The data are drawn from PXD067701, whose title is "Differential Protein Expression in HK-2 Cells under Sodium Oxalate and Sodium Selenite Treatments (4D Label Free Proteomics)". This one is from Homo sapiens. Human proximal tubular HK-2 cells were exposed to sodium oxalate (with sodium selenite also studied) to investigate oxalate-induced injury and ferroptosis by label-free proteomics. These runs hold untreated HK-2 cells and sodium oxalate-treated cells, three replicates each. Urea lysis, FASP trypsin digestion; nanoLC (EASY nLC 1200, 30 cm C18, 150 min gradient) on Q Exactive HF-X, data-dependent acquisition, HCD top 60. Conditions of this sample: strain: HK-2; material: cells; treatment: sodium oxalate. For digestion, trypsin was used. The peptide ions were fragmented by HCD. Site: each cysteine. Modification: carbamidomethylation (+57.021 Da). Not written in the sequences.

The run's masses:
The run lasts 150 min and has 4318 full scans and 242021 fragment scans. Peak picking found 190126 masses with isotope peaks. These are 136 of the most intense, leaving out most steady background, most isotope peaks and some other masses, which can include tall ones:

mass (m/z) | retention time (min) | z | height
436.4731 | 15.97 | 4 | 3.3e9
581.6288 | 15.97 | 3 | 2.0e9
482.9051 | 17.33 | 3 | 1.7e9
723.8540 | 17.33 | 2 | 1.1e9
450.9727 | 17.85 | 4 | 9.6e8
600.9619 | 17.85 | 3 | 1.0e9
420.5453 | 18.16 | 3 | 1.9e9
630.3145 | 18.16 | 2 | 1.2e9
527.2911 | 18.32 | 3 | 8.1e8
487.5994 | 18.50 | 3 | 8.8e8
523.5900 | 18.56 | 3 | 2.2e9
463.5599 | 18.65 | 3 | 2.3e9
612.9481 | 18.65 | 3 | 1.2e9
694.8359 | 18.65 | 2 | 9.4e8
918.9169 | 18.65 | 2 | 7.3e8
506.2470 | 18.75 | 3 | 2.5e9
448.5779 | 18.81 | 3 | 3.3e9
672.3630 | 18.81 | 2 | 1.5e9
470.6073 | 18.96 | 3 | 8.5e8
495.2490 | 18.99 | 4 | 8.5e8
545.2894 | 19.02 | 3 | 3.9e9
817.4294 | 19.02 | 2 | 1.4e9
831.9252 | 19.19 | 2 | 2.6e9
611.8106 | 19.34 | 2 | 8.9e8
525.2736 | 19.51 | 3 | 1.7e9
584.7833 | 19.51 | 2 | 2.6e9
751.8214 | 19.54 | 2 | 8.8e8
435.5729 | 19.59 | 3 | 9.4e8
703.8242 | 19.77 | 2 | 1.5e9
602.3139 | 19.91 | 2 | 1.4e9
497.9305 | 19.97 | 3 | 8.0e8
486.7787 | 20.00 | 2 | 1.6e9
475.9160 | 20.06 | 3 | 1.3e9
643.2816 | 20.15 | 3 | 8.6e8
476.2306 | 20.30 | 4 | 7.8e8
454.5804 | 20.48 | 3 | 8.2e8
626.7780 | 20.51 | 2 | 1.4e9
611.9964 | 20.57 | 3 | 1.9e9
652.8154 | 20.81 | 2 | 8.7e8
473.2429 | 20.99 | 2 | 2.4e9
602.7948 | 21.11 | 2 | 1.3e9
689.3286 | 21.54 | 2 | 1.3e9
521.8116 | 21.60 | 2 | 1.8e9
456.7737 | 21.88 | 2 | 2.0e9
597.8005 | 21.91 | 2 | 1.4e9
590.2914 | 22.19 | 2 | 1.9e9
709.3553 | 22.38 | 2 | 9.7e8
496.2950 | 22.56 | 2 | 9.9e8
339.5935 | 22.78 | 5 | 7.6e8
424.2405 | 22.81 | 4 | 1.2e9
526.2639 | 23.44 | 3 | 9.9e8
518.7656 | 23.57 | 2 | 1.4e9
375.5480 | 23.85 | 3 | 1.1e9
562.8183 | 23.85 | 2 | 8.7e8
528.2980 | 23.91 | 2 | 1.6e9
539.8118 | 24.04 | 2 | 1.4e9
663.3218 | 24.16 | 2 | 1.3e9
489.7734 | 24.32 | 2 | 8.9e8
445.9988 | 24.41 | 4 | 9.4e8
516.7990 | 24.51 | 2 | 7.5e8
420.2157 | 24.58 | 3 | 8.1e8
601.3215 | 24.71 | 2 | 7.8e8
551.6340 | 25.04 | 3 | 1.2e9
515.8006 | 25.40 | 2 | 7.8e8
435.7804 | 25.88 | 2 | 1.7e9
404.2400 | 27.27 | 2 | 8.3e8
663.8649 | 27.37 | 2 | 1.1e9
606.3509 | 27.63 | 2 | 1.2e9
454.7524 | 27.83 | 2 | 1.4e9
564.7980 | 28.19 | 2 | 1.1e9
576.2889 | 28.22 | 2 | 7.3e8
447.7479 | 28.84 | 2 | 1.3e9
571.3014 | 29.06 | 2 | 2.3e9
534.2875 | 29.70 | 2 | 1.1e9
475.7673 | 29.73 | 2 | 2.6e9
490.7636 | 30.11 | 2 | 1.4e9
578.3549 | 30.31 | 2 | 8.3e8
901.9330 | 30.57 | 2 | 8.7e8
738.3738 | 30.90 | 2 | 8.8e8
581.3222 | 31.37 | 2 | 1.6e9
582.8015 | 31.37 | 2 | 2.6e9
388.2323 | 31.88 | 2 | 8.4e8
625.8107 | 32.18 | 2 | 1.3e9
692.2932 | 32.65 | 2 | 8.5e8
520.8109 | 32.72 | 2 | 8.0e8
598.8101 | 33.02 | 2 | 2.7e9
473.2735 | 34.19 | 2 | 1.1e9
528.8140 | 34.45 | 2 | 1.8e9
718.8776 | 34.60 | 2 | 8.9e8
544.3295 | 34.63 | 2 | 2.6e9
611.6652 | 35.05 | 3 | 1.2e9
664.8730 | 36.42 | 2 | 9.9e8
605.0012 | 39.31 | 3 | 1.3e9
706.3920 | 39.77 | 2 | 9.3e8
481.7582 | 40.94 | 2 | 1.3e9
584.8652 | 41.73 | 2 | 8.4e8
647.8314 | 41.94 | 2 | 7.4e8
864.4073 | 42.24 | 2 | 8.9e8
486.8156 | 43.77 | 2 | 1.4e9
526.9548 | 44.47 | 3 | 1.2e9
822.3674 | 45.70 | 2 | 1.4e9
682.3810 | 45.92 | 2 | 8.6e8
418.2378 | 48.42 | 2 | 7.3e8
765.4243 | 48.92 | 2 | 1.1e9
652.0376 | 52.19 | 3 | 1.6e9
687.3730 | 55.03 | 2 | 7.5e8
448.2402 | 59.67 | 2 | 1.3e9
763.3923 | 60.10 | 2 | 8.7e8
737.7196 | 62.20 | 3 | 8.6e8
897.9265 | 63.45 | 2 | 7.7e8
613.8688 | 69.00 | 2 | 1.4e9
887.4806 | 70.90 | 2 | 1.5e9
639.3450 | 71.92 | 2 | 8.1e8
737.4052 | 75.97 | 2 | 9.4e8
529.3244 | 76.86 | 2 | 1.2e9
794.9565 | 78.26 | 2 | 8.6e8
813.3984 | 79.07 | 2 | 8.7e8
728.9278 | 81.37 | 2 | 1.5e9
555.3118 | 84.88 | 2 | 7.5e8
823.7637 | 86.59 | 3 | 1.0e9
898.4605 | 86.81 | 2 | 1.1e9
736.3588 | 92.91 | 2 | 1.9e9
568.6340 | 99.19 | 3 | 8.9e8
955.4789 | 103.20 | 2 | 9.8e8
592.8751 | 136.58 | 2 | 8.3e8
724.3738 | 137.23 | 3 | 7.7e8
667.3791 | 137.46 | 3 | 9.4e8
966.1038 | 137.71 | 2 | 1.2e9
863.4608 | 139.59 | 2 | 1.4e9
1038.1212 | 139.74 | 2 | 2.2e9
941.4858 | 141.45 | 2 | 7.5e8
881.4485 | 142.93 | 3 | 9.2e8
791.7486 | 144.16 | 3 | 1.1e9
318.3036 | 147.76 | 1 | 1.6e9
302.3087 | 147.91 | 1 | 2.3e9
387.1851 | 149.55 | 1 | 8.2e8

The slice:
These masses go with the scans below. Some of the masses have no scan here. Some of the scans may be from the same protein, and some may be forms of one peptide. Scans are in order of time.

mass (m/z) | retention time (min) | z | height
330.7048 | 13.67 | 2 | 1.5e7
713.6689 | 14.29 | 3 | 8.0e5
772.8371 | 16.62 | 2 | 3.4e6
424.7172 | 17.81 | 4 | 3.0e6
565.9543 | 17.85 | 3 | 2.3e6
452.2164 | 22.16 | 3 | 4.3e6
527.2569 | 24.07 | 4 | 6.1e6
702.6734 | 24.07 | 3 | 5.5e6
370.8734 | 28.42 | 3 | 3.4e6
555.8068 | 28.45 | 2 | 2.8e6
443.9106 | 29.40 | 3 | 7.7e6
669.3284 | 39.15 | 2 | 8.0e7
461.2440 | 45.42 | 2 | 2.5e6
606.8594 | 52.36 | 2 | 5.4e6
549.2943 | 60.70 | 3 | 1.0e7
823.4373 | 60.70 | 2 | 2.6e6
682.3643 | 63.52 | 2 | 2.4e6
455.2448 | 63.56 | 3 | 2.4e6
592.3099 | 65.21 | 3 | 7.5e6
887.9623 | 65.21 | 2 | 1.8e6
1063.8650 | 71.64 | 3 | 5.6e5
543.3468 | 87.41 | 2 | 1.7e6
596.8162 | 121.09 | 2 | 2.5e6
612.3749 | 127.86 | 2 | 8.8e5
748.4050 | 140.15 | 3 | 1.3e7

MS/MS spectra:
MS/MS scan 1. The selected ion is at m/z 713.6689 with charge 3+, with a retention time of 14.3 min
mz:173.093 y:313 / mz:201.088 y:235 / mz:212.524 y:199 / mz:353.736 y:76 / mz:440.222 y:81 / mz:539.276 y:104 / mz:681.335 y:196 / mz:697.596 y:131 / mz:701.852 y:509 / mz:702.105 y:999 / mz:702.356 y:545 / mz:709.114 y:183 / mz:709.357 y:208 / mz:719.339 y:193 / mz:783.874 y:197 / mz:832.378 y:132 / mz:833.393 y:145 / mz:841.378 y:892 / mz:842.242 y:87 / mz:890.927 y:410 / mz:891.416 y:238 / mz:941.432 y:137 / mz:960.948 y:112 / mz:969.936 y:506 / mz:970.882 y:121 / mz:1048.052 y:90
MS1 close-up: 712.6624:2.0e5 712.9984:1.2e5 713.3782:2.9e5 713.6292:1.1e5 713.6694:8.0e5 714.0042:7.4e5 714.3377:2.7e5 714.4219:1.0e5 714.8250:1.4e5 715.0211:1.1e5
What it could be:
  AEGTVN[Deamidated]EGRPESDAADHTGPK: 90%
Protein: Mitochondrial assembly of ribosomal large subunit protein 1 (MALSU1, Q96EH3)
Peak identities: 841.378 (y16(2+)); 969.936 (y19(2+)); 173.093 (a2); 201.088 (b2); 783.874 (y15(2+)); 719.339 (y14(2+)); 941.432 (y18(2+)); 832.378 (y16-H2O(2+)); 960.948 (y19-H2O(2+)); 440.222 (b5-H2O)

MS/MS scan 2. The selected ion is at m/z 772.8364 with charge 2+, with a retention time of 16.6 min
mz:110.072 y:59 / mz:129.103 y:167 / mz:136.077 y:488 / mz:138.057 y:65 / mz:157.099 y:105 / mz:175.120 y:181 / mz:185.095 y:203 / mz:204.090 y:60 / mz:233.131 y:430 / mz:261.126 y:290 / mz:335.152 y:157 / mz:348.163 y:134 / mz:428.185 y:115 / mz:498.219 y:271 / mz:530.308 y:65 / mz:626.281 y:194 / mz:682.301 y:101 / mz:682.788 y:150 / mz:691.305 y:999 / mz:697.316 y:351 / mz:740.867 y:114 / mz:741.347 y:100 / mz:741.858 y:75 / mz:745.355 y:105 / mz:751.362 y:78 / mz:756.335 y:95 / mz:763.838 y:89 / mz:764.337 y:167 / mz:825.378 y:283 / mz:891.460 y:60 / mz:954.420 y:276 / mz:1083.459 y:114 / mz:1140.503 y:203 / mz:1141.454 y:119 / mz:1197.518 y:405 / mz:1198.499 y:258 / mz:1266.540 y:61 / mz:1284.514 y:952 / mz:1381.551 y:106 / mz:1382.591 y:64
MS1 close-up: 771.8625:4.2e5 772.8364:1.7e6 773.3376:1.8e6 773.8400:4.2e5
What it could be:
  YPSGGEEQAQYCR: 99%
Protein: Programmed cell death 6-interacting protein (PDCD6IP, Q8WUM4)
Peak identities: 691.305 (y12(2+)); 1284.514 (y11); 136.077 (imm Y); 233.131 (a2); 1197.518 (y10); 697.316 (y5); 261.126 (b2); 825.378 (y6); 954.420 (y7); 498.219 (y3); 1140.503 (y9); 185.095 (int(PS)); 626.281 (y4); 175.120 (y1); 335.152 (y2); 682.788 (y12-NH3(2+)); 348.163 (b3); 428.185 (int(PSGGE)); 1083.459 (y8); 157.099 (int(PS-CO)); 682.301 (y12-H2O(2+)); 763.838 (prec-H2O(2+)); 1266.540 (y11-H2O)

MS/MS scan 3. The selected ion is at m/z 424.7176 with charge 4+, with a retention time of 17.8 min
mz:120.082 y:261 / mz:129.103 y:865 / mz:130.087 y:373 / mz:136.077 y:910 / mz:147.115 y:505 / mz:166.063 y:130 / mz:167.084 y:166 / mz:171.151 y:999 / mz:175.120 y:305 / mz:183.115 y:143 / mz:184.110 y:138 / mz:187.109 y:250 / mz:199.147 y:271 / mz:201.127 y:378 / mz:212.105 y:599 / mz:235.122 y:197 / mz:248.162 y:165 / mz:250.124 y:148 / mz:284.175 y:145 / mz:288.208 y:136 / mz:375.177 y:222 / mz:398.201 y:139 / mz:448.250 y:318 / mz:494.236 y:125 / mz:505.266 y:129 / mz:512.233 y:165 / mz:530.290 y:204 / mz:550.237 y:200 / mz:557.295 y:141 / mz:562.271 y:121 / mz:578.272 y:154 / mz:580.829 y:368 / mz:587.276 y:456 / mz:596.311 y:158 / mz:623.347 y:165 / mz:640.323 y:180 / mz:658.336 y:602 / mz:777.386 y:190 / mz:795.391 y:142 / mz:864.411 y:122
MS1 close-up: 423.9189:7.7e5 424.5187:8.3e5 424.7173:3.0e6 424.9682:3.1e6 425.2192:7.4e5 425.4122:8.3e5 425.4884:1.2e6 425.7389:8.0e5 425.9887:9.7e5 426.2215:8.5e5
What it could be:
  VVPNYDNVHPNYHK: 90%
Protein: Eukaryotic translation initiation factor 3 subunit L (EIF3L, Q9Y262)
Peak identities: 171.151 (a2); 136.077 (imm Y); 129.103 (y1-H2O); 658.336 (y5); 147.115 (y1); 130.087 (y1-NH3); 199.147 (b2); 375.177 (y9(3+)); 284.175 (y2); 795.391 (y6); 398.201 (y6(2+)); 562.271 (y9(2+))

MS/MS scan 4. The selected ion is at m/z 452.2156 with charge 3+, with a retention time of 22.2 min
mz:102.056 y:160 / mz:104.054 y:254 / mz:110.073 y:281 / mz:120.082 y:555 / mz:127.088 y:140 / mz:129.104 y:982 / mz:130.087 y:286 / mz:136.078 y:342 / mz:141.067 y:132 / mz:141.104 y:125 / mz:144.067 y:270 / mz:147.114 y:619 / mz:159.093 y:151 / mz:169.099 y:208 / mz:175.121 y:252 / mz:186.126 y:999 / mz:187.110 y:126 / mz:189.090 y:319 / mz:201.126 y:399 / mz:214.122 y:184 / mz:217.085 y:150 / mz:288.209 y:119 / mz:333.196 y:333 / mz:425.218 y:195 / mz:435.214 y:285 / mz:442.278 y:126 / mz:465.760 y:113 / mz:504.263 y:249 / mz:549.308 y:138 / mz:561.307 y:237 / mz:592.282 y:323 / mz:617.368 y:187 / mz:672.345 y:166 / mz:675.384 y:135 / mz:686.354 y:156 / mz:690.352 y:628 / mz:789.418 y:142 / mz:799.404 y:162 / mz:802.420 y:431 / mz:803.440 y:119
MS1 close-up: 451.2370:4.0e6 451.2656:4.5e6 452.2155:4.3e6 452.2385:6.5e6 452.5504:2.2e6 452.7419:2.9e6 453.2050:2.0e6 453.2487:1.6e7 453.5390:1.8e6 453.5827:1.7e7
What it could be:
  DTMGTYHGMTLK: 85%
Protein: Parafibromin (CDC73, Q6P1J9)
Peak identities: 129.104 (y1-H2O); 147.114 (y1); 136.078 (imm Y); 189.090 (a2); 130.087 (y1-NH3); 110.073 (imm H); 104.054 (imm M); 425.218 (y7(2+)); 686.354 (y6); 217.085 (b2); 549.308 (y5)

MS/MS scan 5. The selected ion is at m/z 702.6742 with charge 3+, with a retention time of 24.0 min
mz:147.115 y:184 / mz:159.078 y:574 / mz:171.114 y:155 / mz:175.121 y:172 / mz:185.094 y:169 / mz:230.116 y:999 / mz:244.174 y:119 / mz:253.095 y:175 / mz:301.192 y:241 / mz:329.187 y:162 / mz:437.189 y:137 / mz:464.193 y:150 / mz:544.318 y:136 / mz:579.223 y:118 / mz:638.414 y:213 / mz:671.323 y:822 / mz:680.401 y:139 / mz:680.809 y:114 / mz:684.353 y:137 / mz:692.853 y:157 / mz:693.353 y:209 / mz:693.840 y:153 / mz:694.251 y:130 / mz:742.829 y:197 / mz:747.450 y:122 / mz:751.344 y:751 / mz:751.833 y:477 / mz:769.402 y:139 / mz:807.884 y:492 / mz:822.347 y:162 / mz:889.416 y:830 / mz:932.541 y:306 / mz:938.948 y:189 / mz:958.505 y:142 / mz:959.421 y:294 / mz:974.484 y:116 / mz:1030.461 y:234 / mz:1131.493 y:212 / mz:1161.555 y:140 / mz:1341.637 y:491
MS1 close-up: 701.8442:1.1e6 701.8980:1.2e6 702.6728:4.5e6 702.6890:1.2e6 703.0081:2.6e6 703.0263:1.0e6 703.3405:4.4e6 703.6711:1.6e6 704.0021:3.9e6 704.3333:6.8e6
What it could be:
  TGAVYLCPLTAHKDDCER: 99%
Protein: Integrin alpha-3 (ITGA3, P26006)
Peak identities: 230.116 (b3); 889.416 (y14(2+)); 671.323 (y11(2+)); 751.344 (y12(2+)); 159.078 (b2); 807.884 (y13(2+)); 1341.637 (y11); 959.421 (y7); 301.192 (a4); 1030.461 (y8); 1131.493 (y9); 742.829 (y12-NH3(2+)); 938.948 (y15(2+)); 175.121 (y1); 329.187 (b4); 822.347 (y6); 171.114 (int(AV)); 464.193 (y3); 437.189 (int(YLC)); 694.251 (y5); 579.223 (y4); 974.484 (y16(2+))

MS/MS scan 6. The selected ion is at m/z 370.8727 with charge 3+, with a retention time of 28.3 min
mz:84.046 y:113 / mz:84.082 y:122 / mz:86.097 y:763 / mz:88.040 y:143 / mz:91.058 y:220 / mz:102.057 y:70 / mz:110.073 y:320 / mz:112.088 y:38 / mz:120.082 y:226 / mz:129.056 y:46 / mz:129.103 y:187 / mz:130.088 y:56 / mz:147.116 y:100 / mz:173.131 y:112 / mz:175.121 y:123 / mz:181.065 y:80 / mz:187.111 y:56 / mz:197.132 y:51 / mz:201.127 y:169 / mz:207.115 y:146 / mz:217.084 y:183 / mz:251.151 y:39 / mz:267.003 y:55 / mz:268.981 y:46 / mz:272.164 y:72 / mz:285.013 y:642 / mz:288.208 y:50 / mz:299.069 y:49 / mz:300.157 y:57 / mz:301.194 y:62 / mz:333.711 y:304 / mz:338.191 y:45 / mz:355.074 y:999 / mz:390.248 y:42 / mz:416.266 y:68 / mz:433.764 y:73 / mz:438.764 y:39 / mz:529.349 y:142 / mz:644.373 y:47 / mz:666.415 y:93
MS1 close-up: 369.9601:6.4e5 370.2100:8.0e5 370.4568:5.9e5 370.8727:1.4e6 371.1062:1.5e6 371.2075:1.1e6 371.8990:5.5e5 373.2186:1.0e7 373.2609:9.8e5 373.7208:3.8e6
What it could be:
  DESIHLQLR: 99%
Protein: Eukaryotic translation initiation factor 3 subunit L (EIF3L, Q9Y262)
Peak identities: 86.097 (imm L/I); 110.073 (imm H); 333.711 (y5(2+)); 217.084 (a2); 88.040 (a1); 529.349 (y4); 175.121 (y1); 84.046 (imm E-H2O); 666.415 (y5); 433.764 (y7(2+)); 102.057 (imm E); 416.266 (y3); 288.208 (y2); 390.248 (y6(2+)); 112.088 (imm R-NH3)

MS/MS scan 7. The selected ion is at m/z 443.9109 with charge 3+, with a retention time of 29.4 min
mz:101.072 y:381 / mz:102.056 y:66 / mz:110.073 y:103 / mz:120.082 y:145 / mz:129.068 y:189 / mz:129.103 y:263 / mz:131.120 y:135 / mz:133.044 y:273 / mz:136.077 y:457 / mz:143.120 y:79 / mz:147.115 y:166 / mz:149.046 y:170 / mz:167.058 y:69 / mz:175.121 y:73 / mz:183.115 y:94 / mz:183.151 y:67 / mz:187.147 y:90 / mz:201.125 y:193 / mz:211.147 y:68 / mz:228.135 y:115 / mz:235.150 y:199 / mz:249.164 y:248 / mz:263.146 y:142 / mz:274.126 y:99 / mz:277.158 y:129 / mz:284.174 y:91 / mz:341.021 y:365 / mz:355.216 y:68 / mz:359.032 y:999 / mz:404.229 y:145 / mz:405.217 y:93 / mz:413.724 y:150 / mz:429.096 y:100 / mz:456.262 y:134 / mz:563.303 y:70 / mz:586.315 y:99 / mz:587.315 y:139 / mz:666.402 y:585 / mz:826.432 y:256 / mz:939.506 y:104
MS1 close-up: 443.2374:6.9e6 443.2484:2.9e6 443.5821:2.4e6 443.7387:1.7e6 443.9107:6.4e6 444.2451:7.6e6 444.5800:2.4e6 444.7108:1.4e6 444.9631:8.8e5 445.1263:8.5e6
What it could be:
  GAVYLCPLTAHK: 99%
Protein: Integrin alpha-3 (ITGA3, P26006)
Peak identities: 666.402 (y6); 136.077 (imm Y); 101.072 (a2); 133.044 (imm C(cam)); 129.103 (y1-H2O); 826.432 (y7); 129.068 (b2); 147.115 (y1); 413.724 (y7(2+)); 456.262 (y4); 228.135 (b3); 939.506 (y8); 110.073 (imm H); 284.174 (y2); 355.216 (y3)

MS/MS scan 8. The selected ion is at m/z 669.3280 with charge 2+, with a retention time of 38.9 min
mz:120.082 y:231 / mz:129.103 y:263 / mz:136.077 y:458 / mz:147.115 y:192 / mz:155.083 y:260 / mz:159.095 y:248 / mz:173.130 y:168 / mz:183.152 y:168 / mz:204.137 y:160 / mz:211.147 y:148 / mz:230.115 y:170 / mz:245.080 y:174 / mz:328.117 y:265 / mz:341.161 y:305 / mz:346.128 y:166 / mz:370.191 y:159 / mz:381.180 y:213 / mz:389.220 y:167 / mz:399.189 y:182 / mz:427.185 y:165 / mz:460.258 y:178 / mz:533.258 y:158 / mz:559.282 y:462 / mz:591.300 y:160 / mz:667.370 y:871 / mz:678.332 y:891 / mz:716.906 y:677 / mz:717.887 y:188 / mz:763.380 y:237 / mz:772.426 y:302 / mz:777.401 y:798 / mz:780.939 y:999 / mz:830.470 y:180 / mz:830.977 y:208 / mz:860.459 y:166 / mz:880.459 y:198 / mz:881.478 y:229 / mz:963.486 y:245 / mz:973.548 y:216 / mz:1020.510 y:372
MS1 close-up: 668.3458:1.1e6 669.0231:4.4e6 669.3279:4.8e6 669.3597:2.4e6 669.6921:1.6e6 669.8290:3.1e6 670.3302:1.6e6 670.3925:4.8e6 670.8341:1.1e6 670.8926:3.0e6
What it could be:
  YGPGWVSMANAGK: 99%
Protein: Peptidyl-prolyl cis-trans isomerase B (PPIB, P23284)
Peak identities: 678.332 (y7); 777.401 (y8); 559.282 (y11(2+)); 136.077 (imm Y); 1020.510 (y10); 129.103 (y1-H2O); 159.095 (imm W); 963.486 (y9); 147.115 (y1); 460.258 (y5); 389.220 (y4); 591.300 (y6); 204.137 (y2)

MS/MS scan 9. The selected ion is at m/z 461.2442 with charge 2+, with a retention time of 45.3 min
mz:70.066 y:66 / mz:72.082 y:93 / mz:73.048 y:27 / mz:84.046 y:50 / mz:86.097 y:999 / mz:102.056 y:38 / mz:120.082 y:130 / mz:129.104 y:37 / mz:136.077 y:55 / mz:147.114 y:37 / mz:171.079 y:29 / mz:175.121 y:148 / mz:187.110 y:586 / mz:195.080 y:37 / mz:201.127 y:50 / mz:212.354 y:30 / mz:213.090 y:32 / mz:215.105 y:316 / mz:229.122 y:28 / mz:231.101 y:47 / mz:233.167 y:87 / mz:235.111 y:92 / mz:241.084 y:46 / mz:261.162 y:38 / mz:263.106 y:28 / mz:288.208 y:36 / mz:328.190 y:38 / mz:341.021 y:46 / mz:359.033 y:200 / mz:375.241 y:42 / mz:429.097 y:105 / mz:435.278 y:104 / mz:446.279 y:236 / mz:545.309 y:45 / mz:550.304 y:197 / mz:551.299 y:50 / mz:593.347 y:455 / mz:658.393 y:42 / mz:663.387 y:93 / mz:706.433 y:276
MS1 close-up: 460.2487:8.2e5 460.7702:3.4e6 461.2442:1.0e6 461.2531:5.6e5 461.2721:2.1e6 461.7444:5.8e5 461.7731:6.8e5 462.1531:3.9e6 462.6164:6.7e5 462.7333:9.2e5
What it could be:
  EEIDFLR: 99%
Protein: Eukaryotic translation initiation factor 3 subunit L (EIF3L, Q9Y262)
Peak identities: 86.097 (imm L/I); 550.304 (y4); 175.121 (y1); 120.082 (imm F); 435.278 (y3); 663.387 (y5); 84.046 (imm E-H2O); 231.101 (a2); 241.084 (b2-H2O); 102.056 (a1); 288.208 (y2)

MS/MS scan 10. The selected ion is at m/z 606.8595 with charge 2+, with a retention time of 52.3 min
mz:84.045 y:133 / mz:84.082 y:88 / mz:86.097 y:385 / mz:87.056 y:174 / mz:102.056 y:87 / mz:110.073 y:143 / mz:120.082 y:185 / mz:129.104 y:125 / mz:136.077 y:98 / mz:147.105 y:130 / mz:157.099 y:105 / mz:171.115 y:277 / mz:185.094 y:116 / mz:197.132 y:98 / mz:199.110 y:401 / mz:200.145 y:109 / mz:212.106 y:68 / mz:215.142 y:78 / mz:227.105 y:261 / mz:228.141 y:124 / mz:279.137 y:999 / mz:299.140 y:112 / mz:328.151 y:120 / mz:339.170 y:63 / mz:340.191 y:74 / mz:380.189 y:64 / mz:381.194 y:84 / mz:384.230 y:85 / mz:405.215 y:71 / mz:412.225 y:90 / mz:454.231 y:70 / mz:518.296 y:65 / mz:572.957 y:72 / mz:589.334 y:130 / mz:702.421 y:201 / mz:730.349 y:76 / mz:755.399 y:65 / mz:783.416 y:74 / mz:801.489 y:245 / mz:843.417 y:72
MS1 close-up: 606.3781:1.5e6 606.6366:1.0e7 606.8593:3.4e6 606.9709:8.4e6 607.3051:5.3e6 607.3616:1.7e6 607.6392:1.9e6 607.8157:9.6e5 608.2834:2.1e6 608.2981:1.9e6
What it could be:
  SPNIVIALSGNK: 99%
Protein: Ras-related protein Rab-5A (RAB5A, P20339)
Peak identities: 86.097 (imm L/I); 801.489 (y8); 702.421 (y7); 87.056 (imm N); 589.334 (y6); 129.104 (y1-H2O); 185.094 (b2); 299.140 (b3); 157.099 (a2); 412.225 (b4); 84.082 (imm K-NH3); 384.230 (a4); 405.215 (y4); 518.296 (y5)

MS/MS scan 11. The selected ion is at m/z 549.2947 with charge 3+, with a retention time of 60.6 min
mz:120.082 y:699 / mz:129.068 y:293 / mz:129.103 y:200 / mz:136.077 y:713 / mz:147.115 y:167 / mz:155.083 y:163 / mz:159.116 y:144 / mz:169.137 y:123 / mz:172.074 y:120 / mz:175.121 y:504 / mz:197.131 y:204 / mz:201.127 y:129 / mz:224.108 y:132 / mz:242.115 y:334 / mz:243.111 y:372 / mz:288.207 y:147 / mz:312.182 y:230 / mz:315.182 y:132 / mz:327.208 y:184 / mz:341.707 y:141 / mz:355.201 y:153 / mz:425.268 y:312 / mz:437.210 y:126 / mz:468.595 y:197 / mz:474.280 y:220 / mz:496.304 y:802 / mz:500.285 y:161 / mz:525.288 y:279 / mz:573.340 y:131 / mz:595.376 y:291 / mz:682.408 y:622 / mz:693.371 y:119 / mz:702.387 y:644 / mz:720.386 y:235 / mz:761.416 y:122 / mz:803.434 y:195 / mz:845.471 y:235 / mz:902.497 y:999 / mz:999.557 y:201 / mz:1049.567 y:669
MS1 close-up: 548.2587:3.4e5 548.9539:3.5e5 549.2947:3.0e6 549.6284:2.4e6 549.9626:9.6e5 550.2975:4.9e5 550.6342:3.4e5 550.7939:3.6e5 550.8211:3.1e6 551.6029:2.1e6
What it could be:
  AGNPGSLFGYSVALHR: 99%
Protein: Integrin alpha-3 (ITGA3, P26006)
Peak identities: 902.497 (y8); 496.304 (y4); 136.077 (imm Y); 120.082 (imm F); 1049.567 (y9); 702.387 (y13(2+)); 682.408 (y6); 175.121 (y1); 243.111 (b3); 242.115 (int(PGS)); 425.268 (y3); 129.068 (b2); 595.376 (y5); 525.288 (y9(2+)); 845.471 (y7); 312.182 (y2); 468.595 (y13(3+)); 155.083 (int(PG)); 355.201 (int(PGSL)); 341.707 (y6(2+)); 224.108 (int(PGS-H2O)); 201.127 (int(SL)); 172.074 (int(GN)); 693.371 (y13-H2O(2+))

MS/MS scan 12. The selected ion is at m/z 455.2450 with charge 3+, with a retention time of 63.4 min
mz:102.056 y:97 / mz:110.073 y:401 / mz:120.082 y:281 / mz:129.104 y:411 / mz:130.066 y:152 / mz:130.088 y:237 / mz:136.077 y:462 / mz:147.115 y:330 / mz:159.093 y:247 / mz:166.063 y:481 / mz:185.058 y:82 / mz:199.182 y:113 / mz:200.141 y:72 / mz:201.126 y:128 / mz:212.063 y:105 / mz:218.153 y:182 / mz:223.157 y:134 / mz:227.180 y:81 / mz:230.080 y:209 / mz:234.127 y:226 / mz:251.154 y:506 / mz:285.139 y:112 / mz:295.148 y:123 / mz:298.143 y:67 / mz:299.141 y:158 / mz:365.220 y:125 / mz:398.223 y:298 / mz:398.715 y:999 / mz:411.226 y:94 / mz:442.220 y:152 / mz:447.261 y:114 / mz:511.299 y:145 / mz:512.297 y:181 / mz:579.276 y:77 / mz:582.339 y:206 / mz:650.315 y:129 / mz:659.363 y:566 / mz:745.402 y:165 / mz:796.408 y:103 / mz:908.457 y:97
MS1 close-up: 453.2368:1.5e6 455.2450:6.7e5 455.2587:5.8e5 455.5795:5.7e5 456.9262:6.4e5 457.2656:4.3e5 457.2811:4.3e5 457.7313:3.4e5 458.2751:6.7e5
What it could be:
  DNLIYYALGGHK: 99%
Protein: Periodic tryptophan protein 2 homolog (PWP2, Q15269)
Peak identities: 136.077 (imm Y); 129.104 (y1-H2O); 110.073 (imm H); 147.115 (y1); 398.223 (y4); 130.088 (y1-NH3); 230.080 (b2); 582.339 (y6); 745.402 (y7); 511.299 (y5); 212.063 (b2-H2O); 908.457 (y8)

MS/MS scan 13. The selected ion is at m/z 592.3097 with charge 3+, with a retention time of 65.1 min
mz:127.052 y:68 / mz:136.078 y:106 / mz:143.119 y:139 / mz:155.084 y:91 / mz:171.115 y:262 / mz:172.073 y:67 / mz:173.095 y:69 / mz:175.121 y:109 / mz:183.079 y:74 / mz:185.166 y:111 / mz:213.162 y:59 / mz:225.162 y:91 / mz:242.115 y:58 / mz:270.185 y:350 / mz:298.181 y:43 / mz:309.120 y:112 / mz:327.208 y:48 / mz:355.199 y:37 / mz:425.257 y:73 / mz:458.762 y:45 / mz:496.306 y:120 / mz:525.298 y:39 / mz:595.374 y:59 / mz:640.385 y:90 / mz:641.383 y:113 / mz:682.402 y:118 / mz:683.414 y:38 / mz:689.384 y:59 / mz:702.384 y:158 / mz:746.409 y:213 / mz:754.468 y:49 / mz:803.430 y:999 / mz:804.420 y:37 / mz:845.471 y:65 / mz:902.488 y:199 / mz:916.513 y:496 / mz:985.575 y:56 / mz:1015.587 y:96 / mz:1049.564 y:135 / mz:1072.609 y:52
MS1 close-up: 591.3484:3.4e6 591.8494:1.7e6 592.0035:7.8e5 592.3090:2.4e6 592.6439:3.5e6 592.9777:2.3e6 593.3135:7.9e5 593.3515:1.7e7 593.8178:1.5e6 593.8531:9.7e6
Relative to scan 11, this peptide measures about 129.05 Da heavier. Recurring here: that scan's y1, y4, y5, y6, y7, y8, y9 and y13(2+).
What it could be:
  EAGNPGSLFGYSVALHR: 99%
Protein: Integrin alpha-3 (ITGA3, P26006)
Peak identities: 902.488 (y8); 702.384 (y13(2+)); 1049.564 (y9); 496.306 (y4); 682.402 (y6); 175.121 (y1); 136.078 (imm Y); 183.079 (b2-H2O); 173.095 (a2); 845.471 (y7); 595.374 (y5); 242.115 (int(PGS)); 355.199 (int(PGSL))

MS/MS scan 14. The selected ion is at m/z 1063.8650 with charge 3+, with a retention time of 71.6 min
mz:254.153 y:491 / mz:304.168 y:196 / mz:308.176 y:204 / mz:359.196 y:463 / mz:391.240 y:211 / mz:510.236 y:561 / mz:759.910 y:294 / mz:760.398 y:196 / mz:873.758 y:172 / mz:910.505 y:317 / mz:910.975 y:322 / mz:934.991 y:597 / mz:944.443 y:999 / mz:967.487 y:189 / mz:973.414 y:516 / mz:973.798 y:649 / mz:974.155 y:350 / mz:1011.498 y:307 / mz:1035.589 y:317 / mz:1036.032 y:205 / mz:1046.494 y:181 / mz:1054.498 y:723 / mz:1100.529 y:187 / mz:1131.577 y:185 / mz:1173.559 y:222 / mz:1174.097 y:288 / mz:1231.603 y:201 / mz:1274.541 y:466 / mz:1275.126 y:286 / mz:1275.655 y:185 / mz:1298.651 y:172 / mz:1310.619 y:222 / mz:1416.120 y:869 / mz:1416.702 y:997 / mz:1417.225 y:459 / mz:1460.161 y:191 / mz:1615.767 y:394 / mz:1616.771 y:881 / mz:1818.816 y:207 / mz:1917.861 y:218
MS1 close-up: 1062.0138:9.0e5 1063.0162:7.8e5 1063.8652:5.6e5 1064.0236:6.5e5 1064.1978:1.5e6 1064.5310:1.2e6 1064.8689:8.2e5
What it could be:
  ASLSPDASDFEHITAETPSRPLSSTSNPFK: 60%
Protein: Cytospin-B (SPECC1, Q5M775), if the peptide is right
Peak identities: 973.414 (b10-H2O); 254.153 (b3-H2O); 359.196 (b4); 759.910 (y14(2+)); 391.240 (y3)

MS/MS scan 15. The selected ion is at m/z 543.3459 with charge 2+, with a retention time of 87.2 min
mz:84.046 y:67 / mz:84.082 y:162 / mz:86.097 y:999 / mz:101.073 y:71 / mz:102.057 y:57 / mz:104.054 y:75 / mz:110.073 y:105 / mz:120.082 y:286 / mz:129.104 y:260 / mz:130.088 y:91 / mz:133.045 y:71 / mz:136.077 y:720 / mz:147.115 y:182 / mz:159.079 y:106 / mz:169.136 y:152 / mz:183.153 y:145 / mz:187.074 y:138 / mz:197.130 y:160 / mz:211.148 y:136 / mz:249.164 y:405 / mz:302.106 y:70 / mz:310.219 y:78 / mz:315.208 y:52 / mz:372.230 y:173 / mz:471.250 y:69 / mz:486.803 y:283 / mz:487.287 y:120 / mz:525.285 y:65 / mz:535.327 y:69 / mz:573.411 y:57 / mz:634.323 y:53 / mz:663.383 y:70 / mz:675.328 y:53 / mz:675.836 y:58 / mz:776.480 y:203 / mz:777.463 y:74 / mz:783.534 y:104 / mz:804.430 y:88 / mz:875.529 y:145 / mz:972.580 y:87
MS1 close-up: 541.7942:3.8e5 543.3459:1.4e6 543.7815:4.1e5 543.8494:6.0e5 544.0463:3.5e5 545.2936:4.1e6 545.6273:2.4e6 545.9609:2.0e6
What it could be:
  LPVIQFLQK: 99%
Protein: Periodic tryptophan protein 2 homolog (PWP2, Q15269)
Peak identities: 86.097 (imm L/I); 120.082 (imm F); 486.803 (y8(2+)); 129.104 (y1-H2O); 776.480 (y6); 147.115 (y1); 84.082 (imm K-NH3); 197.130 (int(PV)); 169.136 (int(PV-CO)); 875.529 (y7); 183.153 (a2); 211.148 (b2); 130.088 (y1-NH3); 972.580 (y8); 310.219 (b3); 101.073 (imm Q); 663.383 (y5); 535.327 (y4); 84.046 (imm Q-NH3)

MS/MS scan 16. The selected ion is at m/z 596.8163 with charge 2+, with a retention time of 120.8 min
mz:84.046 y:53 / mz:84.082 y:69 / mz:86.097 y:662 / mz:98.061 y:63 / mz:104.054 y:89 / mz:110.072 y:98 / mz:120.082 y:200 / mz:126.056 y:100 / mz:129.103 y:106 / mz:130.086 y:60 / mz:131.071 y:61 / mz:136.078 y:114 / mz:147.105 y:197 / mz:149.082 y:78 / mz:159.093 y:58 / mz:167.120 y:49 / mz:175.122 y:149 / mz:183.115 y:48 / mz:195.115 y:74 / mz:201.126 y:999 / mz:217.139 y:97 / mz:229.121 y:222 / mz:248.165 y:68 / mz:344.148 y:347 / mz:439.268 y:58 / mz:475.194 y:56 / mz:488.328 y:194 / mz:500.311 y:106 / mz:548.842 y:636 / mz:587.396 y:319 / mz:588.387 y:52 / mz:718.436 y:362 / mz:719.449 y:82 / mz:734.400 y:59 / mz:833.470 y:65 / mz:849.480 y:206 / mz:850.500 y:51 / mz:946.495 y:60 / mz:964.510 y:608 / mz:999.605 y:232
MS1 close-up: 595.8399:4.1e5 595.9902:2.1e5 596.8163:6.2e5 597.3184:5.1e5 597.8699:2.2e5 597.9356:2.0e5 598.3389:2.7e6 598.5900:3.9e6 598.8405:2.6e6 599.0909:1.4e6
What it could be:
  DIDMMVSLLR: 99%
Protein: Mitochondrial assembly of ribosomal large subunit protein 1 (MALSU1, Q96EH3)
Peak identities: 201.126 (a2); 86.097 (imm L/I); 964.510 (y8); 718.436 (y6); 344.148 (b3); 587.396 (y5); 229.121 (b2); 849.480 (y7); 488.328 (y4); 175.122 (y1); 104.054 (imm M); 946.495 (y8-H2O); 475.194 (b4)

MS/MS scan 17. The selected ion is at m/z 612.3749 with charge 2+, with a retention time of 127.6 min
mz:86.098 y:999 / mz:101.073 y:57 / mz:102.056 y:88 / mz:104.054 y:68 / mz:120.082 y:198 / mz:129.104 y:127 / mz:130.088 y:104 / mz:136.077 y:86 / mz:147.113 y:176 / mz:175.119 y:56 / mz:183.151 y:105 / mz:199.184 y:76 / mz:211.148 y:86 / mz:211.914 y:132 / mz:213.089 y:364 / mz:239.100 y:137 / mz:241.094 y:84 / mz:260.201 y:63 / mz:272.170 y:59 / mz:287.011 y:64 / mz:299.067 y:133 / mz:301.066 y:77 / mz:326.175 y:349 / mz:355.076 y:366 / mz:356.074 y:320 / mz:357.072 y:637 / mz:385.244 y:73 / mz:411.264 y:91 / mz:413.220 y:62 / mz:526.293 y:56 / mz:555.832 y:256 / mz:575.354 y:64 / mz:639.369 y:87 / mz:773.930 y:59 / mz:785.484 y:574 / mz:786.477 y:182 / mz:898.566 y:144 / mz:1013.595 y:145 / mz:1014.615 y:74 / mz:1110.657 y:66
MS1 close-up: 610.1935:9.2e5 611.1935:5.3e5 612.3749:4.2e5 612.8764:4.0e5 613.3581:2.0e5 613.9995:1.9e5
What it could be:
  LPDLPLSDILK: 99%
Protein: Cytospin-B (SPECC1, Q5M775)
Peak identities: 86.098 (imm L/I); 785.484 (y7); 213.089 (int(PD)); 326.175 (b3); 555.832 (y10(2+)); 147.113 (y1); 1013.595 (y9); 898.566 (y8); 129.104 (y1-H2O); 183.151 (a2); 130.088 (y1-NH3); 411.264 (int(LPLS)); 211.148 (b2); 1110.657 (y10); 575.354 (y5); 260.201 (y2); 526.293 (int(PLSDI))

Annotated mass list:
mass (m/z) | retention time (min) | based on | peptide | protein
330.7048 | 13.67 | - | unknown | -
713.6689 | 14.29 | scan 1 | AEGTVN[Deamidated]EGRPESDAADHTGPK | MALSU1
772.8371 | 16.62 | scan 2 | YPSGGEEQAQYCR | PDCD6IP
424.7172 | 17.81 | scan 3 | VVPNYDNVHPNYHK | EIF3L
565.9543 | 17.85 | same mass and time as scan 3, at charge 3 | VVPNYDNVHPNYHK | EIF3L
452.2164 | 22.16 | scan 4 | DTMGTYHGMTLK | CDC73
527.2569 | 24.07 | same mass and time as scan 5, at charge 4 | TGAVYLCPLTAHKDDCER | ITGA3
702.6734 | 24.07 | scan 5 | TGAVYLCPLTAHKDDCER | ITGA3
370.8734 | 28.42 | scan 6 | DESIHLQLR | EIF3L
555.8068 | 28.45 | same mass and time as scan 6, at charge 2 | DESIHLQLR | EIF3L
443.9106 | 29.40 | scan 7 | GAVYLCPLTAHK | ITGA3
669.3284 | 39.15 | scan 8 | YGPGWVSMANAGK | PPIB
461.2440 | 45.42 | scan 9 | EEIDFLR | EIF3L
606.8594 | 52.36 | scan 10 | SPNIVIALSGNK | RAB5A
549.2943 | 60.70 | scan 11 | AGNPGSLFGYSVALHR | ITGA3
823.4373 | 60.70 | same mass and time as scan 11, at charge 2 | AGNPGSLFGYSVALHR | ITGA3
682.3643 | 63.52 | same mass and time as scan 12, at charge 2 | DNLIYYALGGHK | PWP2
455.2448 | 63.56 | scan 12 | DNLIYYALGGHK | PWP2
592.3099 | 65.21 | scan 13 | EAGNPGSLFGYSVALHR | ITGA3
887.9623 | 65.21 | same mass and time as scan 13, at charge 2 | EAGNPGSLFGYSVALHR | ITGA3
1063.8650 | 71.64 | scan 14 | ASLSPDASDFEHITAETPSRPLSSTSNPFK (uncertain) | SPECC1, if the peptide is right
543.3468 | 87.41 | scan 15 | LPVIQFLQK | PWP2
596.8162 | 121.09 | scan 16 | DIDMMVSLLR | MALSU1
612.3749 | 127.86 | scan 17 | LPDLPLSDILK | SPECC1
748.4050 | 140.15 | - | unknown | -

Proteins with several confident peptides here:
- Scans 1 and 16: 2 peptides of Mitochondrial assembly of ribosomal large subunit protein 1 (MALSU1, Q96EH3). These scans cover residues 71-91 and 93-102 of its 234 residues.
- Scans 3, 6 and 9: 3 peptides of Eukaryotic translation initiation factor 3 subunit L (EIF3L, Q9Y262). These scans cover residues 210-216, 383-391 and 424-437 of its 564 residues.
- Scans 5, 7, 11 and 13: 4 peptides of Integrin alpha-3 (ITGA3, P26006). These scans cover residues 44-60 and 88-105 of its 1051 residues.
- Scans 12 and 15: 2 peptides of Periodic tryptophan protein 2 homolog (PWP2, Q15269). These scans cover residues 177-188 and 842-850 of its 919 residues.